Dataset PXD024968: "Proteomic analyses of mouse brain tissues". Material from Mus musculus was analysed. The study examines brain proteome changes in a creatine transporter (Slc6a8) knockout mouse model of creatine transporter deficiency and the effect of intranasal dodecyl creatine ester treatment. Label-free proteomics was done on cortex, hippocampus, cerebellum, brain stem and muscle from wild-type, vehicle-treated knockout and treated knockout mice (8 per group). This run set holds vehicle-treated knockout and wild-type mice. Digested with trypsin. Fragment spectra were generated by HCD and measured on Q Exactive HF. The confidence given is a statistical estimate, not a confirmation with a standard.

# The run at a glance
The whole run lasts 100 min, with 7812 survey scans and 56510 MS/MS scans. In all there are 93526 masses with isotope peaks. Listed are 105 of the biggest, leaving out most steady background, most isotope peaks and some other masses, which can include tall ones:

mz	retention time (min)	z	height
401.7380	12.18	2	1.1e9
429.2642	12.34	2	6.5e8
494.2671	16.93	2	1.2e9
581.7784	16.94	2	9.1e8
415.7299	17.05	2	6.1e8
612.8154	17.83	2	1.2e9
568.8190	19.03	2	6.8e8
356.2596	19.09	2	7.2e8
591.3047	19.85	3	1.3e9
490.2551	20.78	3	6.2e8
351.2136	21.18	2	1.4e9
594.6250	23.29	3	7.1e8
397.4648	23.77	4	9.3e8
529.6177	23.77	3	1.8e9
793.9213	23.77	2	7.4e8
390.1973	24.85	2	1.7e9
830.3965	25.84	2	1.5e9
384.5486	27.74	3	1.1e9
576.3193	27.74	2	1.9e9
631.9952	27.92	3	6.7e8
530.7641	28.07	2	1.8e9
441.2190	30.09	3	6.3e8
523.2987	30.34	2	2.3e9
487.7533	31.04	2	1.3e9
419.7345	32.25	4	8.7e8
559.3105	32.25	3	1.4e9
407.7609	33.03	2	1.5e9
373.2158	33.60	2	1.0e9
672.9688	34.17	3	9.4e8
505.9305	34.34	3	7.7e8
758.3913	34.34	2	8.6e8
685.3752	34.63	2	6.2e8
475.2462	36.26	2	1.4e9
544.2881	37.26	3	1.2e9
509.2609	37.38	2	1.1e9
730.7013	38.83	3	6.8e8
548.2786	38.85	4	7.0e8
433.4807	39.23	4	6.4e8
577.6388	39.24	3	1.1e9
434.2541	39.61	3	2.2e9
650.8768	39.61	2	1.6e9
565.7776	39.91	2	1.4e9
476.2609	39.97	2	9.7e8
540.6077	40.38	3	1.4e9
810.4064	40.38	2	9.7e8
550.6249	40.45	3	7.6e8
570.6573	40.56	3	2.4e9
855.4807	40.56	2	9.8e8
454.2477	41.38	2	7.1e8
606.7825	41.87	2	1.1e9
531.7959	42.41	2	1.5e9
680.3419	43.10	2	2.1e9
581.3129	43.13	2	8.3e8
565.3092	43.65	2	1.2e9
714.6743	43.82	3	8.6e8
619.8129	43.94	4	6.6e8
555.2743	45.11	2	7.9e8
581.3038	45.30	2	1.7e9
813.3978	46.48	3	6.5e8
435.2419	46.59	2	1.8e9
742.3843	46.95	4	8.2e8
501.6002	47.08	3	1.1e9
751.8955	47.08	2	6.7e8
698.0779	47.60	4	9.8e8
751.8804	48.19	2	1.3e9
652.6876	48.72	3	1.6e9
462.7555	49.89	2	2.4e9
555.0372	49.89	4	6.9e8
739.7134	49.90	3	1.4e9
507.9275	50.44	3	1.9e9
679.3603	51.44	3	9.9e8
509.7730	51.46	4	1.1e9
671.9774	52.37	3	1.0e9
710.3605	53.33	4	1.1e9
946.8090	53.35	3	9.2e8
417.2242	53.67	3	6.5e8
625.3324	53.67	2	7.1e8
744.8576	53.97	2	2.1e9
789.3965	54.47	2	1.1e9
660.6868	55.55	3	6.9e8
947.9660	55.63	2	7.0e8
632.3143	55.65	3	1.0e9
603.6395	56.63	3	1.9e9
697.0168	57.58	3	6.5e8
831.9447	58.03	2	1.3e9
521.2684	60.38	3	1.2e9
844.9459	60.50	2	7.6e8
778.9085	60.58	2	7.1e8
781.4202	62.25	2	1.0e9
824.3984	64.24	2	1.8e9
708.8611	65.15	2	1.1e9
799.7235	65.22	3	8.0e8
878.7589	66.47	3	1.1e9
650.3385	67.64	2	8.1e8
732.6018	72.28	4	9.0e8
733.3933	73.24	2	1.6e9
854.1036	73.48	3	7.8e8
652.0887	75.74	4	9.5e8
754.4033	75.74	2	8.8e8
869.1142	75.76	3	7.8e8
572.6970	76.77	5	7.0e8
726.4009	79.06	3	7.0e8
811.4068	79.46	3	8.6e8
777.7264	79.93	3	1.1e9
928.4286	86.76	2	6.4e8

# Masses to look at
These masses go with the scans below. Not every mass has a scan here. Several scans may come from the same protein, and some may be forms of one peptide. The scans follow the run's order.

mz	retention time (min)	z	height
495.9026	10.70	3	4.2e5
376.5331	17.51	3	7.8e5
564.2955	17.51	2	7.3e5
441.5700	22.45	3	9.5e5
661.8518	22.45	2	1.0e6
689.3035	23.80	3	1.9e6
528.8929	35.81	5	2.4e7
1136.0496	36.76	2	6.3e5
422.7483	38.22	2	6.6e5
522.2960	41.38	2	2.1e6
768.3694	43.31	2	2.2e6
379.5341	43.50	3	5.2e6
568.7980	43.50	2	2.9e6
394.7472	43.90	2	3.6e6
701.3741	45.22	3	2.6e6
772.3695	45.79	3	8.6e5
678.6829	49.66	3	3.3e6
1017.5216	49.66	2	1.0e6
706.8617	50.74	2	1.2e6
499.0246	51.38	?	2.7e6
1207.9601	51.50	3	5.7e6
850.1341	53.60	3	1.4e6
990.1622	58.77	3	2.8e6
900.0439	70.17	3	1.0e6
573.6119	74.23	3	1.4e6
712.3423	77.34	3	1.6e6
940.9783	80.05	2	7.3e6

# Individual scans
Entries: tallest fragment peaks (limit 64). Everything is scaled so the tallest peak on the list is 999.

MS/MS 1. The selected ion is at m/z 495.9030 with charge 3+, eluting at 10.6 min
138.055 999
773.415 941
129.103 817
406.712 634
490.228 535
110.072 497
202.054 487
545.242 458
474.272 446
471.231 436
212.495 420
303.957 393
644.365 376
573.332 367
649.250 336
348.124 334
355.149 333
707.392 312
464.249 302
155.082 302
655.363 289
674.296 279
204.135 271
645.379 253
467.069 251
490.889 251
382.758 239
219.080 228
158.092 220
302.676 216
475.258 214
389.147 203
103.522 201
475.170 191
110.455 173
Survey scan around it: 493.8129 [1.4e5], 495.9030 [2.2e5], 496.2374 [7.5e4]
Labelled peaks: {"y7(2+)": 406.71, "y8(2+) +E": 471.23, "b4": 545.24, "b5 +E": 674.30, "y1-NH3": 158.09, "prec-NH3(3+)": 490.23, "H immonium": 110.07}
Candidate peptides:
1. SWRDEGREHTGR [uncertain]

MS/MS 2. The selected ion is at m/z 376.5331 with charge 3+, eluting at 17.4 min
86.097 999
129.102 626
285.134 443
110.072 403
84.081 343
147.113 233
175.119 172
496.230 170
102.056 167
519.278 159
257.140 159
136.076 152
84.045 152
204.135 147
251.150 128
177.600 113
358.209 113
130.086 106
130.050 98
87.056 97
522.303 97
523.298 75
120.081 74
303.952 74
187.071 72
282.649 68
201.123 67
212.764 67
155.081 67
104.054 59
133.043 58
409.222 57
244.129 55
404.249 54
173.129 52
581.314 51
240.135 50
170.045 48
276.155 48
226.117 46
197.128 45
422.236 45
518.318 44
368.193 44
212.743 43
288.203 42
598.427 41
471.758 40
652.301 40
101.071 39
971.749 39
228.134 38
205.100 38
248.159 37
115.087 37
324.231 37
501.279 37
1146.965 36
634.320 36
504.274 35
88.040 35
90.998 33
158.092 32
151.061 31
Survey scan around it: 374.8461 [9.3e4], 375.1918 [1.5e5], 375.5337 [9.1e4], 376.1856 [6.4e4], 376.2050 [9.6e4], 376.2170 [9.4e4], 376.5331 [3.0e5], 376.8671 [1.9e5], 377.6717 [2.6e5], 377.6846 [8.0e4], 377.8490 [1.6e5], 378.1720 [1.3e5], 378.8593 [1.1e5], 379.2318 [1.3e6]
Labelled peaks: {"y1 +K": 147.11, "y2 +E": 276.16, "y3 +K": 404.25, "y4 +D": 519.28, "y7(2+) +PNI": 422.24, "b2 +HF": 285.13, "b4 +PN": 496.23, "y1-H2O": 129.10, "y1-NH3": 130.09, "a2": 257.14, "int. NI": 228.13, "int. DK": 244.13, "E-H2O immonium": 84.05, "K-NH3 immonium": 84.08, "L/I immonium": 86.10, "N immonium": 87.06, "D immonium": 88.04, "E immonium": 102.06, "H immonium": 110.07, "F immonium": 120.08}
Candidate peptides:
1. HFPNIDKEK [secure]

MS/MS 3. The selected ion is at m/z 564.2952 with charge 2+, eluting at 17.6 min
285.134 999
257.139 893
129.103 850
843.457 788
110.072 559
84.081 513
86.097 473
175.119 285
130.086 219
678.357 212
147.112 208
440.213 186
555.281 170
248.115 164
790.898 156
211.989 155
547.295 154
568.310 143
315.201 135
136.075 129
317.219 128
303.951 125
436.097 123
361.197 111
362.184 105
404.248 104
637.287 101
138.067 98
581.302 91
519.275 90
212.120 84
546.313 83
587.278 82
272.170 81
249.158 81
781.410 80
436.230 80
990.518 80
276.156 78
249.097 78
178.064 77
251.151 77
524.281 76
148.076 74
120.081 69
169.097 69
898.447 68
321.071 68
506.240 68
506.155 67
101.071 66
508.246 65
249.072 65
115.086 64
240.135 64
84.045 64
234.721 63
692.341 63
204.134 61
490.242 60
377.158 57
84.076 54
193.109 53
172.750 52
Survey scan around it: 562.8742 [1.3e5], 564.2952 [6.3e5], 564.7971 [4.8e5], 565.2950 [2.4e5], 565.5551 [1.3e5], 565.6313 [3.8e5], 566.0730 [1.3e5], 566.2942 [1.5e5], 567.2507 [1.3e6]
Same neutral mass as scan 2, in a different charge state and at about the same time. Recurring here: scan 2's b2, y1, y2, y3 and y4.
Labelled peaks: {"y1 +K": 147.11, "y2 +E": 276.16, "y3 +K": 404.25, "y4 +D": 519.28, "y7 +PNI": 843.46, "y8 +F": 990.52, "b2 +HF": 285.13, "y1-H2O": 129.10, "y1-NH3": 130.09, "a2": 257.14, "prec-H2O(2+)": 555.28, "int. PNID": 440.21, "int. PNIDK": 568.31, "E-H2O immonium": 84.05, "K-NH3 immonium": 84.08, "L/I immonium": 86.10, "H immonium": 110.07, "F immonium": 120.08}
Candidate peptides:
1. HFPNIDKEK [secure]

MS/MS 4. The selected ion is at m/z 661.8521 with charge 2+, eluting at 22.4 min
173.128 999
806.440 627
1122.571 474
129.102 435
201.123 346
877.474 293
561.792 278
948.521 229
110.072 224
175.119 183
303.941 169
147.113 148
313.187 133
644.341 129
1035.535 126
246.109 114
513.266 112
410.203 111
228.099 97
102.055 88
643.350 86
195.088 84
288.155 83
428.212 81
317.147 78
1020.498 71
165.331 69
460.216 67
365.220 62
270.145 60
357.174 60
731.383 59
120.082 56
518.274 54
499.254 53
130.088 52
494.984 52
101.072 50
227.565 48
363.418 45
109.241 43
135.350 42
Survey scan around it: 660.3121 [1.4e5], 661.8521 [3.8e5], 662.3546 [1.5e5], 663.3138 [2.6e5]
Labelled peaks: {"y1 +K": 147.11, "y3 +AF": 365.22, "y7": 806.44, "y8 +A": 877.47, "y9 +A": 948.52, "y10 +S": 1035.54, "y10(2+)": 518.27, "y11 +S": 1122.57, "y11(2+)": 561.79, "b2 +SI": 201.12, "b3 +S": 288.16, "y1-H2O": 129.10, "y1-NH3": 130.09, "b3-H2O": 270.15, "b4-H2O": 357.17, "b5-H2O": 428.21, "b6-H2O": 499.25, "a2": 173.13, "int. SSA-H2O": 228.10, "int. SSA": 246.11, "int. PSK": 313.19, "int. SSAA": 317.15, "int. PSKEA": 513.27, "E immonium": 102.06, "F immonium": 120.08}
Candidate peptides:
1. SISSAAPSKEAFK [secure]

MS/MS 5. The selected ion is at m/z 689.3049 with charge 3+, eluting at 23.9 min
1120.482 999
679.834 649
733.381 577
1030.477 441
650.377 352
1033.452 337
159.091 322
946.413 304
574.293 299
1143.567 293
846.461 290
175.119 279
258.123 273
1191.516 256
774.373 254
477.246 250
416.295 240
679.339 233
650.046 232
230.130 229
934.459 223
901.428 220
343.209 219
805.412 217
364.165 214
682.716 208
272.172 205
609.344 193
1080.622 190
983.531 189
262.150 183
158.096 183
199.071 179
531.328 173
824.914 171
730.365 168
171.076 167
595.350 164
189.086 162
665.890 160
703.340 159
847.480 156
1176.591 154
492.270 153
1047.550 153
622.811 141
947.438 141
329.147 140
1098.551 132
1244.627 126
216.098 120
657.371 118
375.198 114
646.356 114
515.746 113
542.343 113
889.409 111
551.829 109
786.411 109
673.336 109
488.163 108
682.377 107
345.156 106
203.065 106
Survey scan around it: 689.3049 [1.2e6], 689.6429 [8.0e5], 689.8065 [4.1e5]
Labelled peaks: {"y1 +R": 175.12, "y2 +P": 272.17, "y3 +A": 343.21, "y5 +AK": 542.34, "y6 +D": 657.37, "y7 +E": 786.41, "y8 +D": 901.43, "y9 +E": 1030.48, "y9(2+)": 515.75, "y10 +I": 1143.57, "y11 +T": 1244.63, "y11(2+)": 622.81, "y12(2+) +T": 673.34, "y13(2+) +N": 730.37, "b18(2+)": 946.41, "b2-H2O": 199.07, "b5-H2O": 488.16, "a2": 189.09}
Candidate peptides:
1. ESSDSTNTTIEDEDAKAPR [probable]
Probably mixed in: WASSGDAEAQAER, 2+, precursor 689.30. Ions: b2 258.12, b3 345.16, y3 375.20, y5 574.29, y6 703.34, y7 774.37, y8 889.41, y10 1033.45, y11 1120.48

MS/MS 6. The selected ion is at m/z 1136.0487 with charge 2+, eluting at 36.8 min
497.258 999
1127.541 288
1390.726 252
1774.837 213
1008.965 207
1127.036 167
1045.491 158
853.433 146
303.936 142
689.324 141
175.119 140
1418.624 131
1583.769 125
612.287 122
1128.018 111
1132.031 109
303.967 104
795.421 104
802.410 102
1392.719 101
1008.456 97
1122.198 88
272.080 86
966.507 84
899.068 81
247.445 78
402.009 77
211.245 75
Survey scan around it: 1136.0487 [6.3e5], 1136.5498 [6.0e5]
Labelled peaks: {"y1 +R": 175.12, "y4 +HAN": 497.26, "y5 +S(+27.99)": 612.29, "y7 +QL": 853.43, "y8 +I": 966.51, "b6": 689.32, "b7 +L": 802.41, "b9 +NE": 1045.49, "b15": 1774.84, "prec-H2O(2+)": 1127.04, "prec-NH3(2+)": 1127.54}
Candidate peptides:
1. KKMEGDLNEMEIQLS(+27.99)HANR [outside chance]

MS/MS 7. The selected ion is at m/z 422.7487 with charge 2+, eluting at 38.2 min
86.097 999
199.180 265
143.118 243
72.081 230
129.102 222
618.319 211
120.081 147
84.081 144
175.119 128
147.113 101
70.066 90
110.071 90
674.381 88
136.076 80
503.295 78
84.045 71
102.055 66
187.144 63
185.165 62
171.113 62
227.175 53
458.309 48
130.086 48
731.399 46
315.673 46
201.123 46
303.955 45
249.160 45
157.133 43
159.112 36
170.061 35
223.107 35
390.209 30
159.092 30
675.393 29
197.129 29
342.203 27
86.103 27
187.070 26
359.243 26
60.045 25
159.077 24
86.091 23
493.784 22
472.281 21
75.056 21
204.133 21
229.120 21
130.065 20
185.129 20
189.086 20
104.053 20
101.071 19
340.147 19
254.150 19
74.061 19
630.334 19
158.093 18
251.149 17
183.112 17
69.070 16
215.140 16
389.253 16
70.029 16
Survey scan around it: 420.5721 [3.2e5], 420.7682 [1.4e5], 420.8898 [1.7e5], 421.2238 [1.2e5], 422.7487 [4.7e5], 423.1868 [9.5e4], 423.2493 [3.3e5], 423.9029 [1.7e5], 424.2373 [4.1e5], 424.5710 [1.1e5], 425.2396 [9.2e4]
Labelled peaks: {"y1 +R": 175.12, "y3 +QS": 390.21, "y4 +L": 503.30, "y5 +D": 618.32, "y6 +L": 731.40, "b2 +LL": 227.18, "b3 +D": 342.20, "y1-NH3": 158.09, "a2": 199.18, "S immonium": 60.05, "Q-NH3 immonium": 84.05, "L/I immonium": 86.10, "Q immonium": 101.07}
Candidate peptides:
1. LLDLQSR [probable]
2. LLDQLSR [outside chance]

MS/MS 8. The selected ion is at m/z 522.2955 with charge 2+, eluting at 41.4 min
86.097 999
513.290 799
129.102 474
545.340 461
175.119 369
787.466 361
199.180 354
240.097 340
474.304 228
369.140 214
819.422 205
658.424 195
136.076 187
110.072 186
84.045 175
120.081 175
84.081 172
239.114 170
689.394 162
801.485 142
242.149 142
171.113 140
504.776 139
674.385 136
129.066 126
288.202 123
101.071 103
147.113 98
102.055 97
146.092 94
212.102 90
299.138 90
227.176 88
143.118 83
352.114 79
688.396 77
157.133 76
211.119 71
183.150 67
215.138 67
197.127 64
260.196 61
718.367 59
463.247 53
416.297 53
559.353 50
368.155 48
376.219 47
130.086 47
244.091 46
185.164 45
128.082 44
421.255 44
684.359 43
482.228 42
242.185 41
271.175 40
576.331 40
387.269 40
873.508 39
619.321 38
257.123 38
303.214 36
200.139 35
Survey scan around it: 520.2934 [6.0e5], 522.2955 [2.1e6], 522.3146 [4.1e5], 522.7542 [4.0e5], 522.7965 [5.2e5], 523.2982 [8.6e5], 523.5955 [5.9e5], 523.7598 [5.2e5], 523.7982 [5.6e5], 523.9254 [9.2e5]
Labelled peaks: {"y1 +R": 175.12, "y2 +L": 288.20, "y3 +V": 387.27, "y4 +S": 474.30, "y5 +A": 545.34, "y6 +L": 658.42, "y7 +E": 787.47, "b2 +QQ": 257.12, "y2-NH3": 271.18, "b2-H2O": 239.11, "b2-NH3": 240.10, "b3-H2O": 368.16, "b3-NH3": 369.14, "b4-NH3": 482.23, "a1": 101.07, "prec-H2O(2+)": 513.29, "E-H2O immonium": 84.05, "L/I immonium": 86.10, "E immonium": 102.06}
Candidate peptides:
1. QQELASVLR [secure]

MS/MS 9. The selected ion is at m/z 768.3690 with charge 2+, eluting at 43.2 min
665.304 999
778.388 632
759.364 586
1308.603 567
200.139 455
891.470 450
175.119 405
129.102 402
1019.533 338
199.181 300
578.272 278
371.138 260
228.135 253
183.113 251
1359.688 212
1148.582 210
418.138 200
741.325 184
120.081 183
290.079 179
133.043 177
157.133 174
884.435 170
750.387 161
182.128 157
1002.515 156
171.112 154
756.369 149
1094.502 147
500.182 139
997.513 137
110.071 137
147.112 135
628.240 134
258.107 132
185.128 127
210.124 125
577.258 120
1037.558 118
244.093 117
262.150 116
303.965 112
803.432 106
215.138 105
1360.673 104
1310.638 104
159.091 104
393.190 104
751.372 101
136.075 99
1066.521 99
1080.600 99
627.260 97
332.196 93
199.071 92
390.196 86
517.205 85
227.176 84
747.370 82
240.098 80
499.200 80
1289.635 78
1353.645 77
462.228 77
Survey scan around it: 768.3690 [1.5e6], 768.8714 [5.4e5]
Labelled peaks: {"y1 +R": 175.12, "y2 +S": 262.15, "y3 +M": 393.19, "y5 +GQ": 578.27, "y6 +S": 665.30, "y7 +I": 778.39, "y8 +L": 891.47, "y9 +Q": 1019.53, "y10 +E": 1148.58, "y11 +C(+57.02)": 1308.60, "b2 +QV": 228.14, "b4 +C(+57.02)E": 517.21, "y9-NH3": 1002.52, "b2-H2O": 210.12, "b3-NH3": 371.14, "b4-H2O": 499.20, "b4-NH3": 500.18, "b5-H2O": 627.26, "b5-NH3": 628.24, "b6-NH3": 741.33, "a2": 200.14, "prec-H2O(2+)": 759.36, "int. LI-CO": 199.18, "int. LI": 227.18, "int. EQ-H2O": 240.10, "int. EQ": 258.11, "int. C(+57.02)E": 290.08, "int. C(+57.02)EQ": 418.14, "C(cam) immonium": 133.04}
Candidate peptides:
1. QVC(+57.02)EQLISGQMSR [secure]

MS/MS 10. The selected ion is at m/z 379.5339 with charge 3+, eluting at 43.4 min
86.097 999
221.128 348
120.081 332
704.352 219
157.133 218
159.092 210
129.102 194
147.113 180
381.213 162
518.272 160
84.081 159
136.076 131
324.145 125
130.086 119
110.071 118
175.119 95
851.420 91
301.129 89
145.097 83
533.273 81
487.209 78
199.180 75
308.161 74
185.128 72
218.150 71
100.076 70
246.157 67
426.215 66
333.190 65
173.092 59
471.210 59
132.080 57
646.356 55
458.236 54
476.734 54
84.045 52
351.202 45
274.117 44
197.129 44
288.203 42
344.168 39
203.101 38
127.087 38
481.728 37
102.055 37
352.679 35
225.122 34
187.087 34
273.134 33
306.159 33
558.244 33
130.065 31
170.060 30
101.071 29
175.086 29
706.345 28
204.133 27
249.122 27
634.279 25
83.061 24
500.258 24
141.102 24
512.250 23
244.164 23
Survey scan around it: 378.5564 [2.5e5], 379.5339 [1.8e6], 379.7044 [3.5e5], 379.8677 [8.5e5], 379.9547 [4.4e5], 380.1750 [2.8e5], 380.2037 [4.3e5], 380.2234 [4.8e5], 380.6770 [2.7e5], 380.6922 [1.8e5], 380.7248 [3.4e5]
Labelled peaks: {"y1 +K": 147.11, "y2 +A": 218.15, "y3 +Y": 381.21, "y4 +H": 518.27, "y5 +W": 704.35, "y5(2+)": 352.68, "y6 +F": 851.42, "y6(2+)": 426.22, "y7(2+) +T": 476.73, "y8(2+) +A": 512.25, "b2 +LA": 185.13, "y1-H2O": 129.10, "y1-NH3": 130.09, "y4-H2O": 500.26, "y5-NH3(2+)": 344.17, "a2": 157.13, "int. AT-CO": 145.10, "int. AT": 173.09, "int. TF-CO": 221.13, "int. TF": 249.12, "int. HY-CO": 273.13, "int. HY": 301.13, "int. WH": 324.15, "int. WHY": 487.21, "int. WHYA": 558.24, "int. FWHY": 634.28, "K-NH3 immonium": 84.08, "L/I immonium": 86.10, "H immonium": 110.07, "F immonium": 120.08, "Y immonium": 136.08, "W immonium": 159.09}
Candidate peptides:
1. LATFWHYAK [secure]

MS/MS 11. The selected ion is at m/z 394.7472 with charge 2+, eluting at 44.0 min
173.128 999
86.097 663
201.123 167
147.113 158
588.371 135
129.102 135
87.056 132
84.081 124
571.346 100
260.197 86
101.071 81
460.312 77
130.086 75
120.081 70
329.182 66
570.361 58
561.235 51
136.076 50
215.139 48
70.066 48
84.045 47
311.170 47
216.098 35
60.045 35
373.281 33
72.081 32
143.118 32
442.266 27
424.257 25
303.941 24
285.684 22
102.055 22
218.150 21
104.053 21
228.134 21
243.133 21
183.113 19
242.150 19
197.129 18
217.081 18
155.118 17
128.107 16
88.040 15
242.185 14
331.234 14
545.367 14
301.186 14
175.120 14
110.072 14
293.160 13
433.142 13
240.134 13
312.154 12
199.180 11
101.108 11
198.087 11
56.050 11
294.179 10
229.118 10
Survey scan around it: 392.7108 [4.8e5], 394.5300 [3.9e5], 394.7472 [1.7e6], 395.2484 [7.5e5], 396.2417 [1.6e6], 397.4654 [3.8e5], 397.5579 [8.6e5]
Labelled peaks: {"y1 +K": 147.11, "y2 +L": 260.20, "y3 +L": 373.28, "y4 +S": 460.31, "y5 +Q": 588.37, "b2 +SL": 201.12, "b3 +Q": 329.18, "y1-H2O": 129.10, "y1-NH3": 130.09, "y2-H2O": 242.19, "y5-H2O": 570.36, "y5-NH3": 571.35, "y5-H2O(2+)": 285.68, "b2-H2O": 183.11, "b3-H2O": 311.17, "b3-NH3": 312.15, "a1": 60.05, "a2": 173.13, "a3": 301.19, "int. QS-H2O": 198.09, "int. QS": 216.10, "int. LQ": 242.15, "int. LQSL": 442.27, "Q-NH3 immonium": 84.05, "K-NH3 immonium": 84.08, "L/I immonium": 86.10, "Q immonium": 101.07, "K immonium": 101.11}
Candidate peptides:
1. SLQSLLK [secure]

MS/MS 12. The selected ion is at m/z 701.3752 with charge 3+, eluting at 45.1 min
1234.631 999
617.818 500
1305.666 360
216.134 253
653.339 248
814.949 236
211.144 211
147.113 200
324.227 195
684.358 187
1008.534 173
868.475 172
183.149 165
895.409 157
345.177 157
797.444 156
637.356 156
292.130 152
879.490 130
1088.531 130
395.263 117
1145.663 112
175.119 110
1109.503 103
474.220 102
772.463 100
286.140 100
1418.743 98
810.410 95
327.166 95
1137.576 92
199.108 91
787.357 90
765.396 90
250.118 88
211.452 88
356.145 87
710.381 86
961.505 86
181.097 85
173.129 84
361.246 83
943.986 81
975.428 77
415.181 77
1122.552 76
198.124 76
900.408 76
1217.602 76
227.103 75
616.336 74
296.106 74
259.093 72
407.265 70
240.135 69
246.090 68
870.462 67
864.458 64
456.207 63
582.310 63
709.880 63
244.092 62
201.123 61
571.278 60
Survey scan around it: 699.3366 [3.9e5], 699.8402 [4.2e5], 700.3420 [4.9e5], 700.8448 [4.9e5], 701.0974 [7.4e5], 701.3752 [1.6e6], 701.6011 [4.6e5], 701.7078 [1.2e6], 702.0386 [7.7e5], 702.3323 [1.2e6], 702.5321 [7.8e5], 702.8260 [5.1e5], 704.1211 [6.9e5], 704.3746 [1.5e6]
Labelled peaks: {"y1 +K": 147.11, "y3 +TL": 361.25, "y5 +FE": 637.36, "y7 +NK": 879.49, "y8 +E": 1008.53, "y9 +E": 1137.58, "y10 +P": 1234.63, "y10(2+)": 617.82, "y11 +A": 1305.67, "y11(2+)": 653.34, "y12 +L": 1418.74, "y12(2+)": 709.88, "y14(2+) +PL": 814.95, "y16(2+) +EE": 943.99, "b2 +SK": 216.13, "b3 +E": 345.18, "b4 +E": 474.22, "b5 +P": 571.28, "b5(2+)": 286.14, "b6 +L": 684.36, "b7 +L": 797.44, "b8 +A": 868.48, "y10-NH3": 1217.60, "y15-H2O(2+)": 870.46, "b2-H2O": 198.12, "b2-NH3": 199.11, "b3-H2O": 327.17, "b4-H2O": 456.21, "int. PL-CO": 183.15, "int. PL": 211.14, "int. EP": 227.10, "int. EN": 244.09, "int. EE": 259.09, "int. PLL": 324.23, "int. EEP": 356.15, "int. PLLA": 395.26, "y12(2+) iso1": 710.38}
Candidate peptides:
1. SKEEPLLAPEENKFETLK [secure]

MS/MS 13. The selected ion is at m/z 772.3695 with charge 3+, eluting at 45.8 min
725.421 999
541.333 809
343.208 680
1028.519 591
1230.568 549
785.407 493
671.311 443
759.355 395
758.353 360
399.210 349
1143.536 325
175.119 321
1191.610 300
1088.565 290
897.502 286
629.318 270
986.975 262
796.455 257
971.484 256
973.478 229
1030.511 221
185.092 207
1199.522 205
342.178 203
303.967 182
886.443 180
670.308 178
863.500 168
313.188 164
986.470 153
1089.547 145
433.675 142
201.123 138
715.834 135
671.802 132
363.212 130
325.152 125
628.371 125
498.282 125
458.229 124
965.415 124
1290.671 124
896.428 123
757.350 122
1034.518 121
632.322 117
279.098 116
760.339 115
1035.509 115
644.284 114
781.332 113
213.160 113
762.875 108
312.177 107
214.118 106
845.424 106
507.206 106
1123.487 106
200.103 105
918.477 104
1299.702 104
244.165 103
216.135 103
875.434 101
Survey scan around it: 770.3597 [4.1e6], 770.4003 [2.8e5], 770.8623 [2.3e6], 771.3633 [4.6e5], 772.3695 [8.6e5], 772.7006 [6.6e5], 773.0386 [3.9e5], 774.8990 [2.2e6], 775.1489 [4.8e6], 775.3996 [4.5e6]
Labelled peaks: {"y5": 541.33, "y6 +S": 628.37, "y7 +P": 725.42, "y7(2+)": 363.21, "y8 +A": 796.46, "y9 +T": 897.50, "y11 +YM": 1191.61, "y12 +V": 1290.67, "y18(2+)": 986.47, "b11": 1123.49, "b4-H2O": 325.15, "y18(2+) iso1": 986.98}
Candidate peptides:
1. TGPSPC(+57.02)SEHAVYMTAPSPPSIK as its M+1 isotope [probable]

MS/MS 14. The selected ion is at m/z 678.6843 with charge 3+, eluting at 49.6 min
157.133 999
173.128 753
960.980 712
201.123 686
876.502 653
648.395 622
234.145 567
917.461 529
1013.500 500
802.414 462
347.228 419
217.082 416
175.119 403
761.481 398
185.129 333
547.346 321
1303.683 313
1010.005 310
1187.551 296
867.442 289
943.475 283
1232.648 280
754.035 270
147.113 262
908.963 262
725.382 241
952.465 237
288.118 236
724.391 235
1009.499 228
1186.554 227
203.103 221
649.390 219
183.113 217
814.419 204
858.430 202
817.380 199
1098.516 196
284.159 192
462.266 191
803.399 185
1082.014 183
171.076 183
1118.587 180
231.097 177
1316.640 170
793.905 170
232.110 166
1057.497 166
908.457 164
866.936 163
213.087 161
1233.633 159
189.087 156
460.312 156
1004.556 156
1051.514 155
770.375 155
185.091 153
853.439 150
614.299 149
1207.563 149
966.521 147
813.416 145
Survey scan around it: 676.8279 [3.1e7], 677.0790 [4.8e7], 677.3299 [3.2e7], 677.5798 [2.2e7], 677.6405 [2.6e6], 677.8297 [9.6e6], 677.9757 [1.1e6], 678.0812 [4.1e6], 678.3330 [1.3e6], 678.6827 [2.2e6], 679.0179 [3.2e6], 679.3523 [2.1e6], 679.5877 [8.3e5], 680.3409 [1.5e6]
Labelled peaks: {"y1 +K": 147.11, "y2 +S": 234.15, "y3 +L": 347.23, "y4 +L": 460.31, "y5 +S": 547.35, "y6 +T": 648.40, "y7 +L": 761.48, "y8 +D": 876.50, "y9 +Q": 1004.56, "y11 +NN": 1232.65, "y12 +A": 1303.68, "y15(2+) +GDK": 802.41, "y16(2+) +E": 866.94, "y17(2+) +T": 917.46, "y18(2+) +S": 960.98, "b2 +IS": 201.12, "y15-NH3(2+)": 793.91, "y16-NH3(2+)": 858.43, "y17-H2O(2+)": 908.46, "y18-NH3(2+)": 952.47, "b2-H2O": 183.11, "b3-H2O": 284.16, "a2": 173.13, "int. ST-H2O": 171.08, "int. ST": 189.09, "int. TE-CO": 203.10, "int. TE-H2O": 213.09, "int. TE": 231.10, "int. TEG": 288.12, "y16(2+) iso1": 867.44, "y17-H2O(2+) iso1": 908.96}
Candidate peptides:
1. ISTEGDKANNQDLTSLLSK [secure]

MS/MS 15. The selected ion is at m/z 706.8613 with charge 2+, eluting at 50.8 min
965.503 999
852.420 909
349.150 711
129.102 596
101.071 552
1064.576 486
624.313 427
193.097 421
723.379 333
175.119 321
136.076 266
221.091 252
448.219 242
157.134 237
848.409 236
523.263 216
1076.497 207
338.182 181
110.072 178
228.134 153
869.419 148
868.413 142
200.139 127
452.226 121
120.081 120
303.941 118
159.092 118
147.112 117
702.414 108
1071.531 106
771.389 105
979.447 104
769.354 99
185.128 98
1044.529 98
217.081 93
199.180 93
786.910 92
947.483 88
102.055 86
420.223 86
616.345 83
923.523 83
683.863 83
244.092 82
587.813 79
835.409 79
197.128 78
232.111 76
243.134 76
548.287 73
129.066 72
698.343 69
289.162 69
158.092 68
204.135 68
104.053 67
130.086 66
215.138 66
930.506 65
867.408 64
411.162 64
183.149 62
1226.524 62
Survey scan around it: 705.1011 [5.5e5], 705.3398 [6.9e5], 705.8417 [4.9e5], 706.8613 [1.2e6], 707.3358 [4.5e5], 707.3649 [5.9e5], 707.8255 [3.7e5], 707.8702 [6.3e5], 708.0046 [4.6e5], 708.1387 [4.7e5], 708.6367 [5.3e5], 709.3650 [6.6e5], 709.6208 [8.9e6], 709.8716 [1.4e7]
Labelled peaks: {"y1 +R": 175.12, "y2 +N": 289.16, "y3 +Y": 452.23, "y4 +A": 523.26, "y5 +T": 624.31, "y6 +V": 723.38, "y7 +E": 852.42, "y8 +I": 965.50, "y9 +V": 1064.58, "b2 +GY": 221.09, "b3 +Q": 349.15, "b4 +V": 448.22, "y1-NH3": 158.09, "y10-H2O(2+)": 587.81, "a2": 193.10, "a4": 420.22, "prec-NH3(2+)": 698.34, "int. QV-CO": 200.14, "int. IE-CO": 215.14, "int. QV": 228.13, "int. IE": 243.13, "Q immonium": 101.07, "E immonium": 102.06, "Y immonium": 136.08}
Candidate peptides:
1. GYQVIEVTAYNR [secure]

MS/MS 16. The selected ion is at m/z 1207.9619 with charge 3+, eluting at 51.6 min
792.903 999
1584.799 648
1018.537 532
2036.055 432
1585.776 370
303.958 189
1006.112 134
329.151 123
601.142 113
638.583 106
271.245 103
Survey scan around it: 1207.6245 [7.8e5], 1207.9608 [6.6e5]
Labelled peaks: {"b13": 1584.80, "b13(2+)": 792.90}
Candidate peptides:
1. RDYLLRPASMFYAFAGLC(+57.02)LIVSVEVMRQ(+0.98)SVK as its M+1 isotope [outside chance]
2. RDYLLRPASMFYAFAGLC(+57.02)LIVSVEVMRQSVK as its M+2 isotope [outside chance]

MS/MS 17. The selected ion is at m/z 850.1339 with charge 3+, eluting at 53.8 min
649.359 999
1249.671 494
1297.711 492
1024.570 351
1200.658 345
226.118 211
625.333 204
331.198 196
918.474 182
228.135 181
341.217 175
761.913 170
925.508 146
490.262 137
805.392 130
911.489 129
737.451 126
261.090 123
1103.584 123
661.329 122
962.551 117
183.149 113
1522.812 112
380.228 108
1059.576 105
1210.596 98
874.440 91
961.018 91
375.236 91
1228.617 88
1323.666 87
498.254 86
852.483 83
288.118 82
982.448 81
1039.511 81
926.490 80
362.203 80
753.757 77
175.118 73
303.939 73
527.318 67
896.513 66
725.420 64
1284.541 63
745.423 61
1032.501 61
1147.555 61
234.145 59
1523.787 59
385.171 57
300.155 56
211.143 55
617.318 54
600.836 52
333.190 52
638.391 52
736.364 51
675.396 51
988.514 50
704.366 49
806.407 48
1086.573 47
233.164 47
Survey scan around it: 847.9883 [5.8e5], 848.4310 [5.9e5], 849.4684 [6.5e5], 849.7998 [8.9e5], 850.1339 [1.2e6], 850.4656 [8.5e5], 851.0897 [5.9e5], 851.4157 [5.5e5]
Labelled peaks: no assignments
Candidate peptides: unassigned

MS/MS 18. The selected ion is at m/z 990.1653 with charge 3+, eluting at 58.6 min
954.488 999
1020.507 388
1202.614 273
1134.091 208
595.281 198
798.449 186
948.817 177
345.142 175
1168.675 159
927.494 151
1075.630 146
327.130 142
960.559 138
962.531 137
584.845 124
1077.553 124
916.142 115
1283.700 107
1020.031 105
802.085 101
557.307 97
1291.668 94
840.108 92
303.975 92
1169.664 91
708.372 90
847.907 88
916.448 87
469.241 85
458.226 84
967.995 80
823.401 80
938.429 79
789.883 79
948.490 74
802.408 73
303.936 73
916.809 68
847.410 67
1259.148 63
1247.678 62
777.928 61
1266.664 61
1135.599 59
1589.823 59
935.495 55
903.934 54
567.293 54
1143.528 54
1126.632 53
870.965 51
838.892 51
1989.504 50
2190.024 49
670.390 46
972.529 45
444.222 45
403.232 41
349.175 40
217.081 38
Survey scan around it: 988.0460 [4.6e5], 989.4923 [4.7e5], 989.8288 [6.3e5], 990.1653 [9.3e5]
Labelled peaks: {"y12(2+)": 708.37, "y14(2+) +DY": 847.41, "b5": 557.31, "b6 +L": 670.39, "b7 +Q": 798.45, "y14-NH3(2+)": 838.89, "y14(2+) iso1": 847.91}
Candidate peptides:
1. ERATVLQTVFEDYVHSSQRMVSWAK as its M+1 isotope [probable]

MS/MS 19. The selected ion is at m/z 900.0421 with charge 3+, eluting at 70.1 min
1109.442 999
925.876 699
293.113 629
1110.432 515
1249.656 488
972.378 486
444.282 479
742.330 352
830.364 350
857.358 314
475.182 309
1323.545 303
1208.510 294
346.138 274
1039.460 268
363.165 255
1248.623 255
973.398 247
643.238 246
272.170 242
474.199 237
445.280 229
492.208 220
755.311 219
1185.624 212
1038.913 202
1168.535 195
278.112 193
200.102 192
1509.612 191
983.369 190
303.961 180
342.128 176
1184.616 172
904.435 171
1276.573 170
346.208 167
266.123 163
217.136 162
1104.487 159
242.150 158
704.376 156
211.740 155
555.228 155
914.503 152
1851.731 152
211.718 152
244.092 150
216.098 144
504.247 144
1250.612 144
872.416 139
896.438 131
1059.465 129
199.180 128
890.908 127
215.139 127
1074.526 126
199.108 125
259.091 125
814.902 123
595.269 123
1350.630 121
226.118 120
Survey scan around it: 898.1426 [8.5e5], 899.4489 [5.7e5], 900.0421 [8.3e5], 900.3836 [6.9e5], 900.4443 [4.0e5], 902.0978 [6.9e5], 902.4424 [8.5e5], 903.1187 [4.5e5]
Labelled peaks: {"y2 +PR": 272.17, "y4 +YC(+57.02)": 595.27, "y5 +F": 742.33, "y6 +D": 857.36, "y7 +D": 972.38, "y8 +H": 1109.44, "y8(2+)": 555.23, "y9 +V": 1208.51, "y10 +D": 1323.55, "y11 +W": 1509.61, "y11(2+)": 755.31, "y14(2+) +PED": 925.88, "b2 +QA": 200.10, "b3 +Y": 363.17, "b4 +E": 492.21, "y16-NH3(2+)": 1038.91, "b3-NH3": 346.14, "b4-H2O": 474.20, "b4-NH3": 475.18, "b7-H2O": 830.36, "int. QD-CO": 216.10, "int. IQ": 242.15, "int. QD": 244.09, "int. YE": 293.11, "int. DPE": 342.13}
Candidate peptides:
1. QAYEIQDPEDWDVHDDFYC(+57.02)PR [secure]

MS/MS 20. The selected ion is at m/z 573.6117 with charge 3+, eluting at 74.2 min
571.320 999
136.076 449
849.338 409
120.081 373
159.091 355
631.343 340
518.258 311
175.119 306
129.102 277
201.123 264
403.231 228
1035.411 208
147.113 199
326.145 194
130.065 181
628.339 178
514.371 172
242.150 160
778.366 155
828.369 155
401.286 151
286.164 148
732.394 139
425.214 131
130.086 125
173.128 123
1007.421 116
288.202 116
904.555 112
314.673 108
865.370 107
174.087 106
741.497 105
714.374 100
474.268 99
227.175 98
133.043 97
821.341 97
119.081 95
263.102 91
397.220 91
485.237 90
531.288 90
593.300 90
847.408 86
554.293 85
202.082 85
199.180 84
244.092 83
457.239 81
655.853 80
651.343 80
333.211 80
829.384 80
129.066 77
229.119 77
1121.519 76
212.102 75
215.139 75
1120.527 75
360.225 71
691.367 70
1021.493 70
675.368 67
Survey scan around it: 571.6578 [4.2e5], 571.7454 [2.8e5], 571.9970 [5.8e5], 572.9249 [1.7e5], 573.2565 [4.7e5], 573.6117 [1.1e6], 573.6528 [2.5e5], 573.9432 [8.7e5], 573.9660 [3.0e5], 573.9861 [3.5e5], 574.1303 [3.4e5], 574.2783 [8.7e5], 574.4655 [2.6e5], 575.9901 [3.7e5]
Labelled peaks: {"y1 +K": 147.11, "y3 +NV": 360.23, "y4 +N": 474.27, "y5 +P": 571.32, "y5(2+)": 286.16, "b2 +NS": 202.08, "b7": 849.34, "b8 +W": 1035.41, "y1-H2O": 129.10, "y1-NH3": 130.09, "y4-NH3": 457.24, "y5-NH3": 554.29, "a2": 174.09, "a7": 821.34, "a8": 1007.42, "int. PNN": 326.15, "int. WIP": 397.22, "int. PNNV": 425.21, "F immonium": 120.08, "Y immonium": 136.08, "W immonium": 159.09}
Candidate peptides:
1. NSSYFVEWIPNNVK + a sodium ion in place of a proton (+21.982 Da) (site open) [probable]

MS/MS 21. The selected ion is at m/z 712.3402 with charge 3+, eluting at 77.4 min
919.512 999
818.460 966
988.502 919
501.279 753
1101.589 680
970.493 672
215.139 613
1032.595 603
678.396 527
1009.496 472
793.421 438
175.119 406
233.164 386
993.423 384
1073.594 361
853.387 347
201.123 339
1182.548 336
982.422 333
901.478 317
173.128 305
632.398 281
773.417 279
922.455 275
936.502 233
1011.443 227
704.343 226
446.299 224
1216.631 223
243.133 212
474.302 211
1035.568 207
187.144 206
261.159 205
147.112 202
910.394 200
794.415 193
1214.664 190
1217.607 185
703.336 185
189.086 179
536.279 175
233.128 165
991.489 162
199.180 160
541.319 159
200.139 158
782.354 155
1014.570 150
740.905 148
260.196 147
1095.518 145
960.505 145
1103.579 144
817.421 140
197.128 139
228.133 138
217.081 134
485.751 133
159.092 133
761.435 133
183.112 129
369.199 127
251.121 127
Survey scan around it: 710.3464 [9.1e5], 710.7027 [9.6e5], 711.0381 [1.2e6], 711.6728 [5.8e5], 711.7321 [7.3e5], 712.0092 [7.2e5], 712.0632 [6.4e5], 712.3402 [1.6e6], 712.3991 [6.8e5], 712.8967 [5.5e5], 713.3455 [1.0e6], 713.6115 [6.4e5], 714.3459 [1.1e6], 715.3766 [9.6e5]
Labelled peaks: {"y1 +R": 175.12, "y4 +TVV": 474.30, "y6 +GF": 678.40, "y7 +D": 793.42, "y8 +E": 922.46, "y9 +S": 1009.50, "b2 +DT": 217.08, "b7": 910.39, "b8 +T": 1011.44, "y9-H2O": 991.49, "b8-H2O": 993.42, "a2": 189.09, "W immonium": 159.09}
Candidate peptides:
1. DTC(+57.02)HPWLTISEDGFTVVR as its M+2 isotope [secure]

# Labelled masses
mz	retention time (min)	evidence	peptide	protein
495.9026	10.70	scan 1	SWRDEGREHTGR (uncertain)	Pbxip1, if the peptide is right
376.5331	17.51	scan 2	HFPNIDKEK	Dync1h1
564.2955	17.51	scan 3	HFPNIDKEK	Dync1h1
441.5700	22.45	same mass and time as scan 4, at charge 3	SISSAAPSKEAFK	Cavin4
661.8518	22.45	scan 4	SISSAAPSKEAFK	Cavin4
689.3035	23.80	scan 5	ESSDSTNTTIEDEDAKAPR	a variant or close relative of Camk2d
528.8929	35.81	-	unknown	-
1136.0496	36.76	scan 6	KKMEGDLNEMEIQLS(+27.99)HANR (only a guess)	Myh7, if the peptide is right
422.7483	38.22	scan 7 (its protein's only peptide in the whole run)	LLDLQSR	Niban1 (rests on one peptide)
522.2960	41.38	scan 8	QQELASVLR	Pbxip1
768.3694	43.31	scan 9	QVC(+57.02)EQLISGQMSR	Col12a1
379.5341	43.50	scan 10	LATFWHYAK	Atp5mg
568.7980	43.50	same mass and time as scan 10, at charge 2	LATFWHYAK	Atp5mg
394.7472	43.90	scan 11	SLQSLLK	Myh7
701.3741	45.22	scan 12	SKEEPLLAPEENKFETLK	Ppp1r3a
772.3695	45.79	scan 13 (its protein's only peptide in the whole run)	TGPSPC(+57.02)SEHAVYMTAPSPPSIK as its M+1 isotope	Fsd2 (rests on one peptide)
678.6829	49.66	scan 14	ISTEGDKANNQDLTSLLSK	Ppp1r3a
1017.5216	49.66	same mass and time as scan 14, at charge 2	ISTEGDKANNQDLTSLLSK	Ppp1r3a
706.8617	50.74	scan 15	GYQVIEVTAYNR	Sgca
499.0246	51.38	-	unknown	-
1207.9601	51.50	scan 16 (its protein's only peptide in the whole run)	RDYLLRPASMFYAFAGLC(+57.02)LIVSVEVMRQ(+0.98)SVK as its M+1 isotope (only a guess)	Cacng1, if the peptide is right (rests on one peptide)
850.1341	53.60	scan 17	unknown	-
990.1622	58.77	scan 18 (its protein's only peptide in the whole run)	ERATVLQTVFEDYVHSSQRMVSWAK as its M+1 isotope	Ddx31 (rests on one peptide)
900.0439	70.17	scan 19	QAYEIQDPEDWDVHDDFYC(+57.02)PR	Kera
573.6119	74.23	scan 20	NSSYFVEWIPNNVK + a sodium ion in place of a proton (+21.982 Da) (site open)	Tubb4b (or a close relative)
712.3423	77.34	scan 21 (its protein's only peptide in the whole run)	DTC(+57.02)HPWLTISEDGFTVVR as its M+2 isotope	Fsd2 (rests on one peptide)
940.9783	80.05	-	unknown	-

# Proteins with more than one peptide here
- Scans 12 and 14: 2 peptides of Protein phosphatase 1 regulatory subunit 3A (Ppp1r3a, Q99MR9). These scans cover residues 263-280 and 535-553 of its 1089 residues.
- Scans 13 and 21: 2 peptides of Fibronectin type III and SPRY domain-containing protein 2 (Fsd2, Q8BZ52). These scans cover residues 421-442 and 538-555 of its 716 residues.